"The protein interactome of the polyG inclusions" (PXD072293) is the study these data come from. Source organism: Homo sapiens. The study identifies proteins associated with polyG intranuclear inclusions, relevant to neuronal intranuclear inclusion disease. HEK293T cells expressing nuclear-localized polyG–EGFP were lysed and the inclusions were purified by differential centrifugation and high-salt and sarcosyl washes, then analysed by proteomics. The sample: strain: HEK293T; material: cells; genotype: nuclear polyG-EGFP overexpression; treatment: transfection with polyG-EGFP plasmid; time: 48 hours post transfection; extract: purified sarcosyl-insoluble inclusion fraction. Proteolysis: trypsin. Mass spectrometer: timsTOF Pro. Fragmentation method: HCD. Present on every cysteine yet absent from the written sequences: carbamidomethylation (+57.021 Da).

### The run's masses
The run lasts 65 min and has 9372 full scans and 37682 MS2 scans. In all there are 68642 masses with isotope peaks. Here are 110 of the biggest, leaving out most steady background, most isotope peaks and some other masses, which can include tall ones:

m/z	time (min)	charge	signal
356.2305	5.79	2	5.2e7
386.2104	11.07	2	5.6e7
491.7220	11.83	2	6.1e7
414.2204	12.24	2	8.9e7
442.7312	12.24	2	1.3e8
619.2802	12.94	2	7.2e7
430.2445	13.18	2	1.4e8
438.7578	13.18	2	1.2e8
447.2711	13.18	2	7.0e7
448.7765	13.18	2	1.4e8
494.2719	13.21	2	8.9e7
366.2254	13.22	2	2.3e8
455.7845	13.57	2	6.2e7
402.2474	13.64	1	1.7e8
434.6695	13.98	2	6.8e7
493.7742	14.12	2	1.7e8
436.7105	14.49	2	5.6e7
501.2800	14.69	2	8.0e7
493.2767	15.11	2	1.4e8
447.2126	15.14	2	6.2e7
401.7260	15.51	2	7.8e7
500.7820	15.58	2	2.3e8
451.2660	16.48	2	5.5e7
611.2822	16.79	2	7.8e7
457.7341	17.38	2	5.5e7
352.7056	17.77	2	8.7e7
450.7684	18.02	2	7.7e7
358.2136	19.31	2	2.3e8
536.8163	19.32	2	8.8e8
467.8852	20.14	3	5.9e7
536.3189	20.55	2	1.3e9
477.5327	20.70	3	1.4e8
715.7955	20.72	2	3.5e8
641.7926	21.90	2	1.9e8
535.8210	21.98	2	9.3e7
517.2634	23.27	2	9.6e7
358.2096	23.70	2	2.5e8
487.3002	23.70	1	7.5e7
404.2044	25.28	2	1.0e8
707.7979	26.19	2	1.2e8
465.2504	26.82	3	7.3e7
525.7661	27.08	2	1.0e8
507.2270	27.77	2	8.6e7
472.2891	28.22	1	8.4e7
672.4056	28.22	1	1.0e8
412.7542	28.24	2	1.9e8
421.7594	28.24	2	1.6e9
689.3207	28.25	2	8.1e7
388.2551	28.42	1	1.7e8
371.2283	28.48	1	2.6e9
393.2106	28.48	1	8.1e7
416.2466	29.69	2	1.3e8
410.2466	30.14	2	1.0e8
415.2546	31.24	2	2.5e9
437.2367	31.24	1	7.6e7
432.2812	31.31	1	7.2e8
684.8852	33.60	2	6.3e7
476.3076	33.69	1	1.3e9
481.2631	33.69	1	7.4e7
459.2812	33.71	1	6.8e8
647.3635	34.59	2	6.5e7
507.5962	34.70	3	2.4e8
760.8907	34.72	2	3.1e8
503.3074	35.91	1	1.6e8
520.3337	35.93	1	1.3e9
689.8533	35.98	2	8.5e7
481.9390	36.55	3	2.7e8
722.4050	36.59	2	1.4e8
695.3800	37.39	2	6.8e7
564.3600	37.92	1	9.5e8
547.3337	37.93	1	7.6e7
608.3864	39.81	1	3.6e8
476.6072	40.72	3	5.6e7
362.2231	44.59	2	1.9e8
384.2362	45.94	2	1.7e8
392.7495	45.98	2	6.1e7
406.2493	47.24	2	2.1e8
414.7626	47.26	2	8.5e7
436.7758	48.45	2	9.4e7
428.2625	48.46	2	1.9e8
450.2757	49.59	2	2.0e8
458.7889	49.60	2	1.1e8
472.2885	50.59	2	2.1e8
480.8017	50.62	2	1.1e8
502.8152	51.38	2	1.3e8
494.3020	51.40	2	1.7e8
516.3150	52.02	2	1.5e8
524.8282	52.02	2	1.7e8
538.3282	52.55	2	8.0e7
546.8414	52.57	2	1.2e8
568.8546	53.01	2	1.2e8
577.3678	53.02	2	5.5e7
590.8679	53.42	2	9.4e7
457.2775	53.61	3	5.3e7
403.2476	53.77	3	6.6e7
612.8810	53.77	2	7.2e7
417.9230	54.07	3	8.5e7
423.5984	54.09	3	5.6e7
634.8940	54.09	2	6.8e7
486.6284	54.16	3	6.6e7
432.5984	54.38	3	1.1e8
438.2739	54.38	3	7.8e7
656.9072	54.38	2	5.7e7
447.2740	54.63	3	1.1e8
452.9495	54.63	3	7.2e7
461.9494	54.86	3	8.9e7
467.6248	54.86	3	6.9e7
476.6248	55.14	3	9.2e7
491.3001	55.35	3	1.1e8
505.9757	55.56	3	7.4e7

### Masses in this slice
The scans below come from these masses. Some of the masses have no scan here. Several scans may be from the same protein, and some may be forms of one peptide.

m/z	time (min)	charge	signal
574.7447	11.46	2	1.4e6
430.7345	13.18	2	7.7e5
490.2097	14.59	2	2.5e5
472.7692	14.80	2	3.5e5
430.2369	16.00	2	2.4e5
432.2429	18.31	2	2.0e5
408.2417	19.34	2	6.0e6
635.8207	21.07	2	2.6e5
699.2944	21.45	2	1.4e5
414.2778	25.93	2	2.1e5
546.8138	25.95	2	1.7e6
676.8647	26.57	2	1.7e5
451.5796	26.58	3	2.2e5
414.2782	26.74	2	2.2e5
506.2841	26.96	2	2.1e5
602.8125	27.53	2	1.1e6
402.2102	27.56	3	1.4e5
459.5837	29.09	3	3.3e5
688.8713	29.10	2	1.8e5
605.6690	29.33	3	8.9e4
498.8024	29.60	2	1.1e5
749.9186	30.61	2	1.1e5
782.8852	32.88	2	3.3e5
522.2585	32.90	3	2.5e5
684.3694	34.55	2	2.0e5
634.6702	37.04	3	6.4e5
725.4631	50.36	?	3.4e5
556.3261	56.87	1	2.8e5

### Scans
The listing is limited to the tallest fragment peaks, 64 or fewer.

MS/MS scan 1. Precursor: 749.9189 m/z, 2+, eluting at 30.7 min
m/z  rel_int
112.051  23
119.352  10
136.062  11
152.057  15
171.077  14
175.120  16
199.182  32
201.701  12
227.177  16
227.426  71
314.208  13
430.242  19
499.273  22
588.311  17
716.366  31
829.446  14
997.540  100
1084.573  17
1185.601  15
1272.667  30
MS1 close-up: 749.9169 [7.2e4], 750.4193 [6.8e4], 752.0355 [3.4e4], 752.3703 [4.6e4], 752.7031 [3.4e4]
Candidates:
1. LLSTSPALQGTPASR	0.99
From: Neurochondrin (NCDN, Q9UBB6)
Assigned peaks: 175.120 [y1], 430.242 [y4], 588.311 [y6], 716.366 [y7], 829.446 [y8], 997.540 [y10], 499.273 [y10(2+)], 1084.573 [y11], 1185.601 [y12], 1272.667 [y13], 227.177 [b2], 314.208 [b3], 199.182 [a2]

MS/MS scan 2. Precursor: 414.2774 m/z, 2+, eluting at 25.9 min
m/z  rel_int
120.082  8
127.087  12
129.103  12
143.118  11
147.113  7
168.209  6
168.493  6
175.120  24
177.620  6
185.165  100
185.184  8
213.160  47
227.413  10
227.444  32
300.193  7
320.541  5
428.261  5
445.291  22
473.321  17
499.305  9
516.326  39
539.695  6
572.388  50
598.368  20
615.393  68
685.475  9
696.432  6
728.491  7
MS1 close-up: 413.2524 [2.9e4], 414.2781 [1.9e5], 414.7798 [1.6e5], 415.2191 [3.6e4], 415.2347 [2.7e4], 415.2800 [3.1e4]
Candidates:
1. VLVAVK[+43.0058]R	0.90
From: Electron transfer flavoprotein subunit beta (ETFB, P38117)
Assigned peaks: 175.120 [y1], 445.291 [y3], 516.326 [y4], 615.393 [y5], 728.491 [y6], 213.160 [b2], 428.261 [y3-NH3], 499.305 [y4-NH3], 598.368 [y5-NH3], 185.165 [a2]

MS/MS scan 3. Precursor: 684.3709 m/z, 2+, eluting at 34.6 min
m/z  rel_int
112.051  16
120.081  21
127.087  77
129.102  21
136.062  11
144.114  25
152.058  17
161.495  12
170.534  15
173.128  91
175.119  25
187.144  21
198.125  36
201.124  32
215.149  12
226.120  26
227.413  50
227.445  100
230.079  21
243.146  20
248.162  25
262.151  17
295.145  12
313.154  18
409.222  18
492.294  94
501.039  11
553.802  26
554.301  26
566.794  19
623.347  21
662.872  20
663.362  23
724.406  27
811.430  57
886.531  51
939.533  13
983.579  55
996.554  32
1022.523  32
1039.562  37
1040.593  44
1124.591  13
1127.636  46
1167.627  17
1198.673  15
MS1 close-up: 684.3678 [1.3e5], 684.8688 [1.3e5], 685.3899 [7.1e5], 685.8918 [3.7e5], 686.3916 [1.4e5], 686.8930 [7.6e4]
Candidates:
1. SLQGK[+43.0058]STTLFSR	0.70
From: ATP-citrate synthase (ACLY, P53396), if the peptide is right
Assigned peaks: 175.119 [y1], 262.151 [y2], 409.222 [y3], 623.347 [y5], 724.406 [y6], 811.430 [y7], 1039.562 [y9], 1167.627 [y10], 201.124 [b2], 553.802 [b10(2+)], 1022.523 [y9-NH3], 173.128 [a2], 120.081 [immonium F], 554.301 [b10(2+) isotope]

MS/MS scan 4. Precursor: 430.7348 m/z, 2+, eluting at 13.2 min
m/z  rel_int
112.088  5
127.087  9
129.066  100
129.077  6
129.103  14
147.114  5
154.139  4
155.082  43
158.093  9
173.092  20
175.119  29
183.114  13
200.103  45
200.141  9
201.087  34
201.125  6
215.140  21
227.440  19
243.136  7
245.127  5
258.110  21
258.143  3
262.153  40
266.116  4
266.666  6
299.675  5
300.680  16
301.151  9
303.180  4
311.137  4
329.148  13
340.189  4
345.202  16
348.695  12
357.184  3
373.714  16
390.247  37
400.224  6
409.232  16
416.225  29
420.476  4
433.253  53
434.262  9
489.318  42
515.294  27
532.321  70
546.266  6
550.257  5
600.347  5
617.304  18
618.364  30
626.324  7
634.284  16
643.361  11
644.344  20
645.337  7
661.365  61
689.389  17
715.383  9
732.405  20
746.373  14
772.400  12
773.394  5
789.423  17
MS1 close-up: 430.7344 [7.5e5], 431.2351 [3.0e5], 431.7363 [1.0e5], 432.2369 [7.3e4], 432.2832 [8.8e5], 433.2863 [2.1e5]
Candidates:
1. AGAEVK[+43.0058]SR	0.90
From: Apoptosis-inducing factor 1, mitochondrial (AIFM1, O95831)
Assigned peaks: 175.119 [y1], 262.153 [y2], 433.253 [y3], 532.321 [y4], 266.666 [y4(2+)], 661.365 [y5], 732.405 [y6], 789.423 [y7], 129.066 [b2], 200.103 [b3], 329.148 [b4], 158.093 [y1-NH3], 245.127 [y2-NH3], 416.225 [y3-NH3], 515.294 [y4-NH3], 644.344 [y5-NH3], 772.400 [y7-NH3], 311.137 [b4-H2O], 301.151 [a4], 173.092 [int. AE-CO], 201.087 [int. AE], 258.110 [int. GAE], 112.088 [immonium R-NH3]

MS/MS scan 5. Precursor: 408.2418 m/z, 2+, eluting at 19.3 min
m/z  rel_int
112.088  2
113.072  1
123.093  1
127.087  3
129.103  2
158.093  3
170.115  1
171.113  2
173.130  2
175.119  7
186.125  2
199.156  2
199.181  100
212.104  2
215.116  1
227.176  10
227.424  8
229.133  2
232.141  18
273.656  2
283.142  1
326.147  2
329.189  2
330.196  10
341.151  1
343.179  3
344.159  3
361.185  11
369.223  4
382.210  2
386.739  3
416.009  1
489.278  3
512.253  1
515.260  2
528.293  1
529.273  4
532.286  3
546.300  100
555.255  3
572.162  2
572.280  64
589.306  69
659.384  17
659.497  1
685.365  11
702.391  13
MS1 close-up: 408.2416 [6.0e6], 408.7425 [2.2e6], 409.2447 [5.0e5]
Candidates:
1. LIGK[+43.0058]EGR	0.70
2. [+43.0058]-LIGKEGR	0.15
Localization is not certain.
From: Insulin-like growth factor 2 mRNA-binding protein 1 (IGF2BP1, Q9NZI8) (or a close relative)
Assigned peaks (first sequence): 175.119 [y1], 232.141 [y2], 361.185 [y3], 532.286 [y4], 589.306 [y5], 702.391 [y6], 227.176 [b2], 158.093 [y1-NH3], 215.116 [y2-NH3], 344.159 [y3-NH3], 515.260 [y4-NH3], 572.280 [y5-NH3], 685.365 [y6-NH3], 199.181 [a2], 171.113 [int. IG], 112.088 [immonium R-NH3]

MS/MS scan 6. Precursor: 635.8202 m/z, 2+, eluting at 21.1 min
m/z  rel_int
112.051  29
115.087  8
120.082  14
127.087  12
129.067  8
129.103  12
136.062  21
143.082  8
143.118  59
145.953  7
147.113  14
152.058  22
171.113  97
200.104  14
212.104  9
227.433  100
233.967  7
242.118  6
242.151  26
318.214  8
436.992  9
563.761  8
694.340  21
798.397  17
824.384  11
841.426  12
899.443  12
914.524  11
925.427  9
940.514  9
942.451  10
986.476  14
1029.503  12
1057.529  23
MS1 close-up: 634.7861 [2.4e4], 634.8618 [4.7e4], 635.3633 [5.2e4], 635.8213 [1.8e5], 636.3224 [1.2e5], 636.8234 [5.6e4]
Candidates:
1. VAASTFSSDSK[+43.0058]K	0.90
From: U3 small nucleolar RNA-associated protein 18 homolog (UTP18, Q9Y5J1)
Assigned peaks: 147.113 [y1], 318.214 [y2], 694.340 [y6], 942.451 [y8], 1029.503 [y9], 171.113 [b2], 242.151 [b3], 129.103 [y1-H2O], 824.384 [y7-NH3], 925.427 [y8-NH3], 143.118 [a2], 115.087 [int. AA-CO], 143.082 [int. AA], 120.082 [immonium F]

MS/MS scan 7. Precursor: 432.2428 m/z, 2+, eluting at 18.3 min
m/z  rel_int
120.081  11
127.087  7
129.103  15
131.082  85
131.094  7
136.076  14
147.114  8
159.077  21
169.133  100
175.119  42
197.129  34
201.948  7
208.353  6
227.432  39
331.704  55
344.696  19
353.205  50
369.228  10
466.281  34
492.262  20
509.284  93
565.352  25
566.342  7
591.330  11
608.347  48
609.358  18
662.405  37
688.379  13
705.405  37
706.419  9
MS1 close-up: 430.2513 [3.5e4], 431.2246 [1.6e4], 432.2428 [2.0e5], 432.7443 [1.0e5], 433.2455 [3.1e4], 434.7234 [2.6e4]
Candidates:
1. SAPVYK[+43.0058]R	0.90
From: Exosome complex exonuclease RRP44 (DIS3, Q9Y2L1)
Assigned peaks: 175.119 [y1], 509.284 [y3], 608.347 [y4], 705.405 [y5], 353.205 [y5(2+)], 159.077 [b2], 492.262 [y3-NH3], 591.330 [y4-NH3], 688.379 [y5-NH3], 344.696 [y5-NH3(2+)], 131.082 [a2], 169.133 [int. PV-CO], 197.129 [int. PV], 136.076 [immonium Y]

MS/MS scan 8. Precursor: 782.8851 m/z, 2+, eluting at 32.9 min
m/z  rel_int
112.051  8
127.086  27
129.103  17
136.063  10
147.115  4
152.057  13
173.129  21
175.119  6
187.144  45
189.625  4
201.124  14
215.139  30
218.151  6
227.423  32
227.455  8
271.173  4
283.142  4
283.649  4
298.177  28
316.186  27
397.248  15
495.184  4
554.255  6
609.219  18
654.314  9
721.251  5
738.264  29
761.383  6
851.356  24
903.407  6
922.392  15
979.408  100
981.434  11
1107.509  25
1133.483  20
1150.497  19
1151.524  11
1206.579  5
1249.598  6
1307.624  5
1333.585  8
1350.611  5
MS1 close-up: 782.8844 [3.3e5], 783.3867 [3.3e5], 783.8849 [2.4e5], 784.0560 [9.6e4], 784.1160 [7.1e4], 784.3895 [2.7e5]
Candidates:
1. TITVK[+43.0058]GAIENCCR	0.90
From: Insulin-like growth factor 2 mRNA-binding protein 1 (IGF2BP1, Q9NZI8)
Assigned peaks: 175.119 [y1], 495.184 [y3], 609.219 [y4], 738.264 [y5], 851.356 [y6], 922.392 [y7], 979.408 [y8], 1150.497 [y9], 1249.598 [y10], 1350.611 [y11], 215.139 [b2], 316.186 [b3], 721.251 [y5-NH3], 1133.483 [y9-NH3], 1333.585 [y11-NH3], 298.177 [b3-H2O], 397.248 [b4-H2O], 187.144 [a2], 173.129 [int. TV-CO], 201.124 [int. TV]

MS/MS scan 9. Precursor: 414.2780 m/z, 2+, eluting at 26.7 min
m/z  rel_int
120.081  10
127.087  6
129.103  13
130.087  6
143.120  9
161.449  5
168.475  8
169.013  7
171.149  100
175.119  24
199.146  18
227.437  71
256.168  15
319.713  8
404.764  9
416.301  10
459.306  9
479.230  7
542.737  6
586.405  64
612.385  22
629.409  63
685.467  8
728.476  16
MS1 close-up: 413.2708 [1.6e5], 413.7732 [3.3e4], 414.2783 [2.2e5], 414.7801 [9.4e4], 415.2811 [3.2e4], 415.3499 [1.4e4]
Candidates:
1. VVGIIK[+43.0058]R	0.90
From: Exosome complex exonuclease RRP44 (DIS3, Q9Y2L1)
Assigned peaks: 175.119 [y1], 459.306 [y3], 629.409 [y5], 728.476 [y6], 199.146 [b2], 256.168 [b3], 612.385 [y5-NH3], 171.149 [a2]

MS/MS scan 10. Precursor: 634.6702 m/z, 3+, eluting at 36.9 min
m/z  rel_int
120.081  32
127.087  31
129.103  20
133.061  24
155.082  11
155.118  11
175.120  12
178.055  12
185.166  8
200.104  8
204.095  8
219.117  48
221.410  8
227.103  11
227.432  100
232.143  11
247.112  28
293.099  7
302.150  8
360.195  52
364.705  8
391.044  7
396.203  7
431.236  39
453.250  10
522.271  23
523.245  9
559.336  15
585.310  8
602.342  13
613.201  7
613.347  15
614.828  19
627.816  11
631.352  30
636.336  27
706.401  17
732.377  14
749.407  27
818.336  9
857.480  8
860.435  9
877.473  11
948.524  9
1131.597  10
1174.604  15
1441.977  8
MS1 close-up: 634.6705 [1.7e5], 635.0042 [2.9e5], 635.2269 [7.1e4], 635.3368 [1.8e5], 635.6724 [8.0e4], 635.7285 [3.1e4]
Candidates:
1. M[+15.9949]VIITGPPEAQFK[+43.0058]AQGR	0.90
From: Insulin-like growth factor 2 mRNA-binding protein 1 (IGF2BP1, Q9NZI8) (or a close relative)
Assigned peaks: 175.120 [y1], 232.143 [y2], 431.236 [y4], 602.342 [y5], 749.407 [y6], 877.473 [y7], 948.524 [y8], 1174.604 [y10], 636.336 [y11(2+)], 247.112 [b2], 360.195 [b3], 631.352 [b6], 585.310 [y5-NH3], 732.377 [y6-NH3], 860.435 [y7-NH3], 627.816 [y11-NH3(2+)], 613.347 [b6-H2O], 219.117 [a2], 127.087 [int. GP-CO], 155.082 [int. GP], 200.104 [int. AQ], 227.103 [int. PE], 120.081 [immonium F]

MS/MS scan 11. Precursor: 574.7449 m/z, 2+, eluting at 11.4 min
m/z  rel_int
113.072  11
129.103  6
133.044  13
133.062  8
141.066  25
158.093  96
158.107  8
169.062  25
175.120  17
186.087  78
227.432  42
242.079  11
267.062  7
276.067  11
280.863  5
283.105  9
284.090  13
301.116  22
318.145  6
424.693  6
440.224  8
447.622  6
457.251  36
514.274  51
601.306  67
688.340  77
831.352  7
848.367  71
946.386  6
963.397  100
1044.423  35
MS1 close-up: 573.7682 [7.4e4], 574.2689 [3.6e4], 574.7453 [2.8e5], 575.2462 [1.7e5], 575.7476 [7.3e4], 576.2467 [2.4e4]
Candidates:
1. NADCSSGPGQR	0.99
From: Cancer-related nucleoside-triphosphatase (NTPCR, Q9BSD7)
Assigned peaks: 175.120 [y1], 457.251 [y4], 514.274 [y5], 601.306 [y6], 688.340 [y7], 848.367 [y8], 424.693 [y8(2+)], 963.397 [y9], 186.087 [b2], 301.116 [b3], 440.224 [y4-NH3], 831.352 [y8-NH3], 946.386 [y9-NH3], 169.062 [b2-NH3], 283.105 [b3-H2O], 284.090 [b3-NH3], 158.093 [a2], 276.067 [int. DC], 133.044 [immonium C(cam)]

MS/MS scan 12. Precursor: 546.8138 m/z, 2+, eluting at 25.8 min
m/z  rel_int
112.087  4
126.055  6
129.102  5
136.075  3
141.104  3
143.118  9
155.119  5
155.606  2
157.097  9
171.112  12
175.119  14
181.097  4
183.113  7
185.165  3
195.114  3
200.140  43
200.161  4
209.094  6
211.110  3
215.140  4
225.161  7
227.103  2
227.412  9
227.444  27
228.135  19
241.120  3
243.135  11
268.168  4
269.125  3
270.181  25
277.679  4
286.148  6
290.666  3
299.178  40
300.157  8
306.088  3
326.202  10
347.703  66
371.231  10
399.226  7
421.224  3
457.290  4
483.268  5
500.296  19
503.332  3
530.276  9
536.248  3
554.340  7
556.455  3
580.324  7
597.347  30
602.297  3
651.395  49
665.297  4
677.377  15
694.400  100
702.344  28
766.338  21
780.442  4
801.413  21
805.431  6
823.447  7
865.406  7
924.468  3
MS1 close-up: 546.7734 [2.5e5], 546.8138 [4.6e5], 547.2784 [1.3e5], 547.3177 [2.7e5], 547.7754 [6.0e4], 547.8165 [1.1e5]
Candidates:
1. VGLEPPPGK[+43.0058]R	0.90
From: Cancer-related nucleoside-triphosphatase (NTPCR, Q9BSD7)
Assigned peaks: 175.119 [y1], 500.296 [y4], 597.347 [y5], 299.178 [y5(2+)], 694.400 [y6], 347.703 [y6(2+)], 823.447 [y7], 157.097 [b2], 270.181 [b3], 399.226 [b4], 483.268 [y4-NH3], 580.324 [y5-NH3], 290.666 [y5-NH3(2+)], 677.377 [y6-NH3], 805.431 [y7-H2O], 129.102 [a2], 371.231 [a4], 143.118 [int. GL-CO], 171.112 [int. GL], 195.114 [int. PP], 209.094 [int. EP-H2O], 215.140 [int. LE-CO], 227.103 [int. EP], 243.135 [int. LE], 300.157 [int. GLE], 112.087 [immonium R-NH3]

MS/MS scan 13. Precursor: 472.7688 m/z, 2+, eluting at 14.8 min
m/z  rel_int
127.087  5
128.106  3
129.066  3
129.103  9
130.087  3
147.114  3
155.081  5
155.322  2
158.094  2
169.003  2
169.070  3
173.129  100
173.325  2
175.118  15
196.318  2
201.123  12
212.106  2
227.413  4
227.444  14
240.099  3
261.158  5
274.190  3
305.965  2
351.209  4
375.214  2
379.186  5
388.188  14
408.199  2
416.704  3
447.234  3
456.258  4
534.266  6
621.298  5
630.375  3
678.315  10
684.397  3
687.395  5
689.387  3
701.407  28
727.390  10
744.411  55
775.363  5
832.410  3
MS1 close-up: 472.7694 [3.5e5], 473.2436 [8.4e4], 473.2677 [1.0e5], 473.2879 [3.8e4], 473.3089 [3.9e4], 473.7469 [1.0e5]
Candidates:
1. TVGGGQK[+43.0058]VR	0.90
From: Multifunctional procollagen lysine hydroxylase and glycosyltransferase LH3 (PLOD3, O60568)
Assigned peaks: 175.118 [y1], 274.190 [y2], 630.375 [y5], 687.395 [y6], 744.411 [y7], 201.123 [b2], 158.094 [y1-NH3], 727.390 [y7-NH3], 173.129 [a2], 456.258 [int. GQK[+43.0058]V]

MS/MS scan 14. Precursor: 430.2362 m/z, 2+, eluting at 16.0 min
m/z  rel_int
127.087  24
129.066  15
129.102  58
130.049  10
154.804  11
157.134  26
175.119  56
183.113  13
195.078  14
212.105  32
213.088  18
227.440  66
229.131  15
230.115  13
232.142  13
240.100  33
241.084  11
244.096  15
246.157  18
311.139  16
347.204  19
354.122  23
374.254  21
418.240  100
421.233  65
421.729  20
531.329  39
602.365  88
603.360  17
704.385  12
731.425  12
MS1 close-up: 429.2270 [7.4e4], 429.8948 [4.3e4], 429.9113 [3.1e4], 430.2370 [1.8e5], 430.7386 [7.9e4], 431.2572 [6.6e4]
Candidates:
1. QEAIATAR	0.99
From: 2-(3-amino-3-carboxypropyl)histidine synthase subunit 1 (DPH1, Q9BZG8)
Assigned peaks: 175.119 [y1], 246.157 [y2], 347.204 [y3], 418.240 [y4], 531.329 [y5], 602.365 [y6], 229.131 [y2-NH3], 240.100 [b2-H2O], 241.084 [b2-NH3], 311.139 [b3-H2O], 230.115 [a2], 421.233 [parent-H2O(2+)], 421.729 [parent-NH3(2+)]

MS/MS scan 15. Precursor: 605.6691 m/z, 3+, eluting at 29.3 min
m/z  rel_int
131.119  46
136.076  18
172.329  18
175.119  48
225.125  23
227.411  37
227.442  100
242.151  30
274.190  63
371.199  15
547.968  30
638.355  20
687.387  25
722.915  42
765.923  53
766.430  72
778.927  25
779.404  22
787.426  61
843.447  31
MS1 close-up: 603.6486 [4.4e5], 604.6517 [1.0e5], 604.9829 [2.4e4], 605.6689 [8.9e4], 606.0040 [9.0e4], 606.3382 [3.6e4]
Candidates:
1. IQEAVYK[+43.0058]NVRPAEVR	0.30
From: Nuclear pore membrane glycoprotein 210 (NUP210, Q8TEM1), if the peptide is right
Assigned peaks: 175.119 [y1], 274.190 [y2], 687.387 [y11(2+)], 722.915 [y12(2+)], 787.426 [y13(2+)], 242.151 [b2], 371.199 [b3], 778.927 [y13-NH3(2+)], 225.125 [b2-NH3], 136.076 [immonium Y]

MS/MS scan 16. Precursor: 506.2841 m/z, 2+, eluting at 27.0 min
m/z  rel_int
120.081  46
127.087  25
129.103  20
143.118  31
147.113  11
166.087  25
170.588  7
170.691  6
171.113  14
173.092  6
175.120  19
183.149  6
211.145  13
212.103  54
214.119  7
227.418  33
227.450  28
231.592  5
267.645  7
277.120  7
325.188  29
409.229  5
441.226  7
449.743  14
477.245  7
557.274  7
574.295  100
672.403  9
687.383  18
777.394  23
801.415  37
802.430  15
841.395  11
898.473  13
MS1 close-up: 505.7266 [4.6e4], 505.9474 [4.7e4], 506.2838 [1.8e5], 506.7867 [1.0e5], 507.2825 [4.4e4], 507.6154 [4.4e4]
Candidates:
1. LPNLPSQSR	0.99
From: Zinc finger protein 638 (ZNF638, Q14966)
Assigned peaks: 175.120 [y1], 477.245 [y4], 574.295 [y5], 687.383 [y6], 801.415 [y7], 898.473 [y8], 449.743 [y8(2+)], 211.145 [b2], 325.188 [b3], 557.274 [y5-NH3], 441.226 [y8-NH3(2+)], 183.149 [a2], 212.103 [int. PN]

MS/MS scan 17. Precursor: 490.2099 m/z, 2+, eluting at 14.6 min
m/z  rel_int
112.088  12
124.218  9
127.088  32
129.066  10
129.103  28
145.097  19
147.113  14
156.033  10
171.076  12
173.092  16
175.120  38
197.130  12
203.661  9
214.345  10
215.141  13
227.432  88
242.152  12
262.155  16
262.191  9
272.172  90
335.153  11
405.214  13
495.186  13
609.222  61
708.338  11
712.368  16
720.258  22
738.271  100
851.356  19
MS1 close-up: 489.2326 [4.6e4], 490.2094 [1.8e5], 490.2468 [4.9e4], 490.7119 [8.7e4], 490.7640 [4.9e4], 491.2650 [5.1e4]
Against scan 8, this peptide measures about 585.35 Da lighter. Recurring here: that scan's y1, y3, y4, y5 and y6.
Candidates:
1. GAIENCCR	0.99
From: Insulin-like growth factor 2 mRNA-binding protein 1 (IGF2BP1, Q9NZI8)
Assigned peaks: 175.120 [y1], 335.153 [y2], 495.186 [y3], 609.222 [y4], 738.271 [y5], 851.356 [y6], 129.066 [b2], 242.152 [b3], 720.258 [y5-H2O], 112.088 [immonium R-NH3]

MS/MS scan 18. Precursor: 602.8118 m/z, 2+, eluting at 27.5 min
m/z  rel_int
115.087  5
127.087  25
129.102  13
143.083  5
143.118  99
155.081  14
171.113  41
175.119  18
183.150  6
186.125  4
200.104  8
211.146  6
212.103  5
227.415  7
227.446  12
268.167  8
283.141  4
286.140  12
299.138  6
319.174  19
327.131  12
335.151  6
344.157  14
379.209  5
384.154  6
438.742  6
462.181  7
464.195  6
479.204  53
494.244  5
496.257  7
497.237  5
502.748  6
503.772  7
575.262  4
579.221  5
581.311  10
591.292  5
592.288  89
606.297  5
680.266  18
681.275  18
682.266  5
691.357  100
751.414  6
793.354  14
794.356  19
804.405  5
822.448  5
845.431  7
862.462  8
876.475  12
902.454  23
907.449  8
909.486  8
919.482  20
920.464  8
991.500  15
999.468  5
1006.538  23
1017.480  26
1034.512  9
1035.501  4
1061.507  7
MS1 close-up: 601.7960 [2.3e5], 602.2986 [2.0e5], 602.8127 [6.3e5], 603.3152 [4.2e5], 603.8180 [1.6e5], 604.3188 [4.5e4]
Candidates:
1. GLDGK[+43.0058]VICGSR	0.90
From: Serine/arginine-rich splicing factor 7 (SRSF7, Q16629)
Assigned peaks: 175.119 [y1], 319.174 [y3], 479.204 [y4], 592.288 [y5], 691.357 [y6], 862.462 [y7], 919.482 [y8], 1034.512 [y9], 171.113 [b2], 286.140 [b3], 462.181 [y4-NH3], 575.262 [y5-NH3], 845.431 [y7-NH3], 902.454 [y8-NH3], 1017.480 [y9-NH3], 496.257 [b5-H2O], 497.237 [b5-NH3], 143.118 [a2], 344.157 [int. DGK[+43.0058]]

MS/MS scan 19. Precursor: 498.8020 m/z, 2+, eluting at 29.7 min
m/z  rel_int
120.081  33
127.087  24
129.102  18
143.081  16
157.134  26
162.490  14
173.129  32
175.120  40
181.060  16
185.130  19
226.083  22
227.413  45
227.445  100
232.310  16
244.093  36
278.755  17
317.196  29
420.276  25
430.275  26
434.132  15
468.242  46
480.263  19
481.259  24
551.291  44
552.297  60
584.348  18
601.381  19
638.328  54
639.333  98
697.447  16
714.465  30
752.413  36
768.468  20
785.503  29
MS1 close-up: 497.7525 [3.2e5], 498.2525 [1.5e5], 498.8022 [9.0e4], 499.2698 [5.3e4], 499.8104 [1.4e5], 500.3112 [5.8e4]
Candidates:
1. NPALK[+43.0058]LAAR	0.90
From: Neurochondrin (NCDN, Q9UBB6)
Assigned peaks: 175.120 [y1], 317.196 [y3], 430.275 [y4], 601.381 [y5], 714.465 [y6], 785.503 [y7]

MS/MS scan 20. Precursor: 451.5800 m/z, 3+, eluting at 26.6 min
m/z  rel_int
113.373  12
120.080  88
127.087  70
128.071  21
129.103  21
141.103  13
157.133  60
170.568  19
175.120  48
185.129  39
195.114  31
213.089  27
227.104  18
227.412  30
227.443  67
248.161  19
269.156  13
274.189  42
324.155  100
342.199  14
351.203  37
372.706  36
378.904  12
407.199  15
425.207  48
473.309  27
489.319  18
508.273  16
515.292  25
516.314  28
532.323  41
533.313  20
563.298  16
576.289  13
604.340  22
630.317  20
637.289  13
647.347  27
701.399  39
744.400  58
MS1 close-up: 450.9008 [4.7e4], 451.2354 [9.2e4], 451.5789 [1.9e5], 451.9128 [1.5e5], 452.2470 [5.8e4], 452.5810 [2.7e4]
Candidates:
1. IAPPETPDSK[+43.0058]VR	0.90
From: Insulin-like growth factor 2 mRNA-binding protein 1 (IGF2BP1, Q9NZI8)
Assigned peaks: 175.120 [y1], 274.189 [y2], 532.323 [y4], 647.347 [y5], 744.400 [y6], 372.706 [y6(2+)], 185.129 [b2], 508.273 [b5], 515.292 [y4-NH3], 630.317 [y5-NH3], 576.289 [y10-NH3(2+)], 157.133 [a2], 324.155 [int. PPE], 425.207 [int. PPET], 637.289 [int. PPETPD]

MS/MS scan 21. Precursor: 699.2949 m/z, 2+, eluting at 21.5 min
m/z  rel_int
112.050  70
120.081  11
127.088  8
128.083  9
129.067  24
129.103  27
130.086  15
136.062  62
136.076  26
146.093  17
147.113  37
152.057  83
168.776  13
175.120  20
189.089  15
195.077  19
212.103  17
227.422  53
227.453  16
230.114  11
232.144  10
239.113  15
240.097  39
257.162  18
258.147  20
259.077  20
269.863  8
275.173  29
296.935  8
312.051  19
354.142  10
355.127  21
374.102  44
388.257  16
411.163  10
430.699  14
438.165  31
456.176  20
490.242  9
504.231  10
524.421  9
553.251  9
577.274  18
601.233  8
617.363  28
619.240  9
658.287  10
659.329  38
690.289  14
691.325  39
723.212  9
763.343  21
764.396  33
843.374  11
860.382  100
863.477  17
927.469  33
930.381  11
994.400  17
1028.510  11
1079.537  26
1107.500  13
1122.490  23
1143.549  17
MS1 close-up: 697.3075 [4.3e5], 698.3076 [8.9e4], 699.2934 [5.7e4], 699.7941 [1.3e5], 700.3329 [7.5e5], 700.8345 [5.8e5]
Candidates:
1. QM[+15.9949]DFPGESSNNR	0.99
From: Zinc finger protein 638 (ZNF638, Q14966)
Assigned peaks: 175.120 [y1], 490.242 [y4], 577.274 [y5], 763.343 [y7], 860.382 [y8], 430.699 [y8(2+)], 504.231 [y9(2+)], 1122.490 [y10], 843.374 [y8-NH3], 212.103 [b2-CH4SO], 259.077 [b2-NH3], 374.102 [b3-NH3], 690.289 [parent-H2O(2+)], 120.081 [immonium F]

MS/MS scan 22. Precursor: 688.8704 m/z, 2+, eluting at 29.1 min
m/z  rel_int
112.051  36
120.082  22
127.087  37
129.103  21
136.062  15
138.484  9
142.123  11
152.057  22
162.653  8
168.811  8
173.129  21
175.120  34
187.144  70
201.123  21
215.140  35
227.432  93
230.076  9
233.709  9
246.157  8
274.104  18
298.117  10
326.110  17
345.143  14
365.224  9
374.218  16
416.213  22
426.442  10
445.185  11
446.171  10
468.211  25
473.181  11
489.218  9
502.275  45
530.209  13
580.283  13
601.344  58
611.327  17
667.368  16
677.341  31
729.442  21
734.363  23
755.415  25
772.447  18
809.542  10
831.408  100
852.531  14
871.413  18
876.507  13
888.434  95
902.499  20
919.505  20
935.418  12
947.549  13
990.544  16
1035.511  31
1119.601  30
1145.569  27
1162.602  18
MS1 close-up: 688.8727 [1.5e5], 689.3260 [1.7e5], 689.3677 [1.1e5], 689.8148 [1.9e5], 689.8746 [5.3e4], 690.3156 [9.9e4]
Candidates:
1. ITGDAFK[+43.0058]VQQAR	0.85
From: Far upstream element-binding protein 3 (FUBP3, Q96I24)
Assigned peaks: 175.120 [y1], 246.157 [y2], 374.218 [y3], 502.275 [y4], 601.344 [y5], 772.447 [y6], 919.505 [y7], 990.544 [y8], 1162.602 [y10], 215.140 [b2], 755.415 [y6-NH3], 902.499 [y7-NH3], 1145.569 [y10-NH3], 187.144 [a2], 274.104 [int. TGD], 345.143 [int. TGDA], 120.082 [immonium F]

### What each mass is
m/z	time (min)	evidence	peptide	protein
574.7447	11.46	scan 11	NADCSSGPGQR	NTPCR
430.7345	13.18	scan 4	AGAEVK[+43.0058]SR	AIFM1
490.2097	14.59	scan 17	GAIENCCR	IGF2BP1
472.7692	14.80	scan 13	TVGGGQK[+43.0058]VR	PLOD3
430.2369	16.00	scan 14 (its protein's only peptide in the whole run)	QEAIATAR	DPH1 (rests on one peptide)
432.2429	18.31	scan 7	SAPVYK[+43.0058]R	DIS3
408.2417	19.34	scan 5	LIGK[+43.0058]EGR (site uncertain)	IGF2BP1 (or a close relative)
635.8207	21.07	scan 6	VAASTFSSDSK[+43.0058]K	UTP18
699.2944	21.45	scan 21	QM[+15.9949]DFPGESSNNR	ZNF638
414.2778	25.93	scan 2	VLVAVK[+43.0058]R	ETFB
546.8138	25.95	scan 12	VGLEPPPGK[+43.0058]R	NTPCR
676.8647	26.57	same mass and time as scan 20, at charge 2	IAPPETPDSK[+43.0058]VR	IGF2BP1
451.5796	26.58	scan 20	IAPPETPDSK[+43.0058]VR	IGF2BP1
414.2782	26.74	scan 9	VVGIIK[+43.0058]R	DIS3
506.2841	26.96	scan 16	LPNLPSQSR	ZNF638
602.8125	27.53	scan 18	GLDGK[+43.0058]VICGSR	SRSF7
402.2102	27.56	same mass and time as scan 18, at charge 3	GLDGK[+43.0058]VICGSR	SRSF7
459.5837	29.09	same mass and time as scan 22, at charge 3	ITGDAFK[+43.0058]VQQAR	FUBP3
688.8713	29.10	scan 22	ITGDAFK[+43.0058]VQQAR	FUBP3
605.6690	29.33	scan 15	IQEAVYK[+43.0058]NVRPAEVR (only a guess)	NUP210, if the peptide is right
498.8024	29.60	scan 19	NPALK[+43.0058]LAAR	NCDN
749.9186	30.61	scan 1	LLSTSPALQGTPASR	NCDN
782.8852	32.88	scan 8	TITVK[+43.0058]GAIENCCR	IGF2BP1
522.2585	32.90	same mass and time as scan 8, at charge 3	TITVK[+43.0058]GAIENCCR	IGF2BP1
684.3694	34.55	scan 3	SLQGK[+43.0058]STTLFSR (uncertain)	ACLY, if the peptide is right
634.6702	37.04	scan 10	M[+15.9949]VIITGPPEAQFK[+43.0058]AQGR	IGF2BP1 (or a close relative)
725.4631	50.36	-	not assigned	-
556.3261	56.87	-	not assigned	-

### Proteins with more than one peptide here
- Scans 1 and 19: 2 peptides of Neurochondrin (NCDN, Q9UBB6). These scans cover residues 279-287 and 579-593 of its 729 residues.
- Scans 5, 8, 10, 17 and 20: 5 peptides of Insulin-like growth factor 2 mRNA-binding protein 1 (IGF2BP1, Q9NZI8). These scans cover residues 291-297, 326-338 and 441-469 of its 577 residues. 2 of the peptides could also come from a close relative.
- Scans 7 and 9: 2 peptides of Exosome complex exonuclease RRP44 (DIS3, Q9Y2L1). These scans cover residues 102-108 and 345-351 of its 958 residues.
- Scans 11 and 12: 2 peptides of Cancer-related nucleoside-triphosphatase (NTPCR, Q9BSD7). These scans cover residues 65-74 and 98-108 of its 190 residues.
- Scans 16 and 21: 2 peptides of Zinc finger protein 638 (ZNF638, Q14966). These scans cover residues 186-194 and 271-282 of its 1978 residues.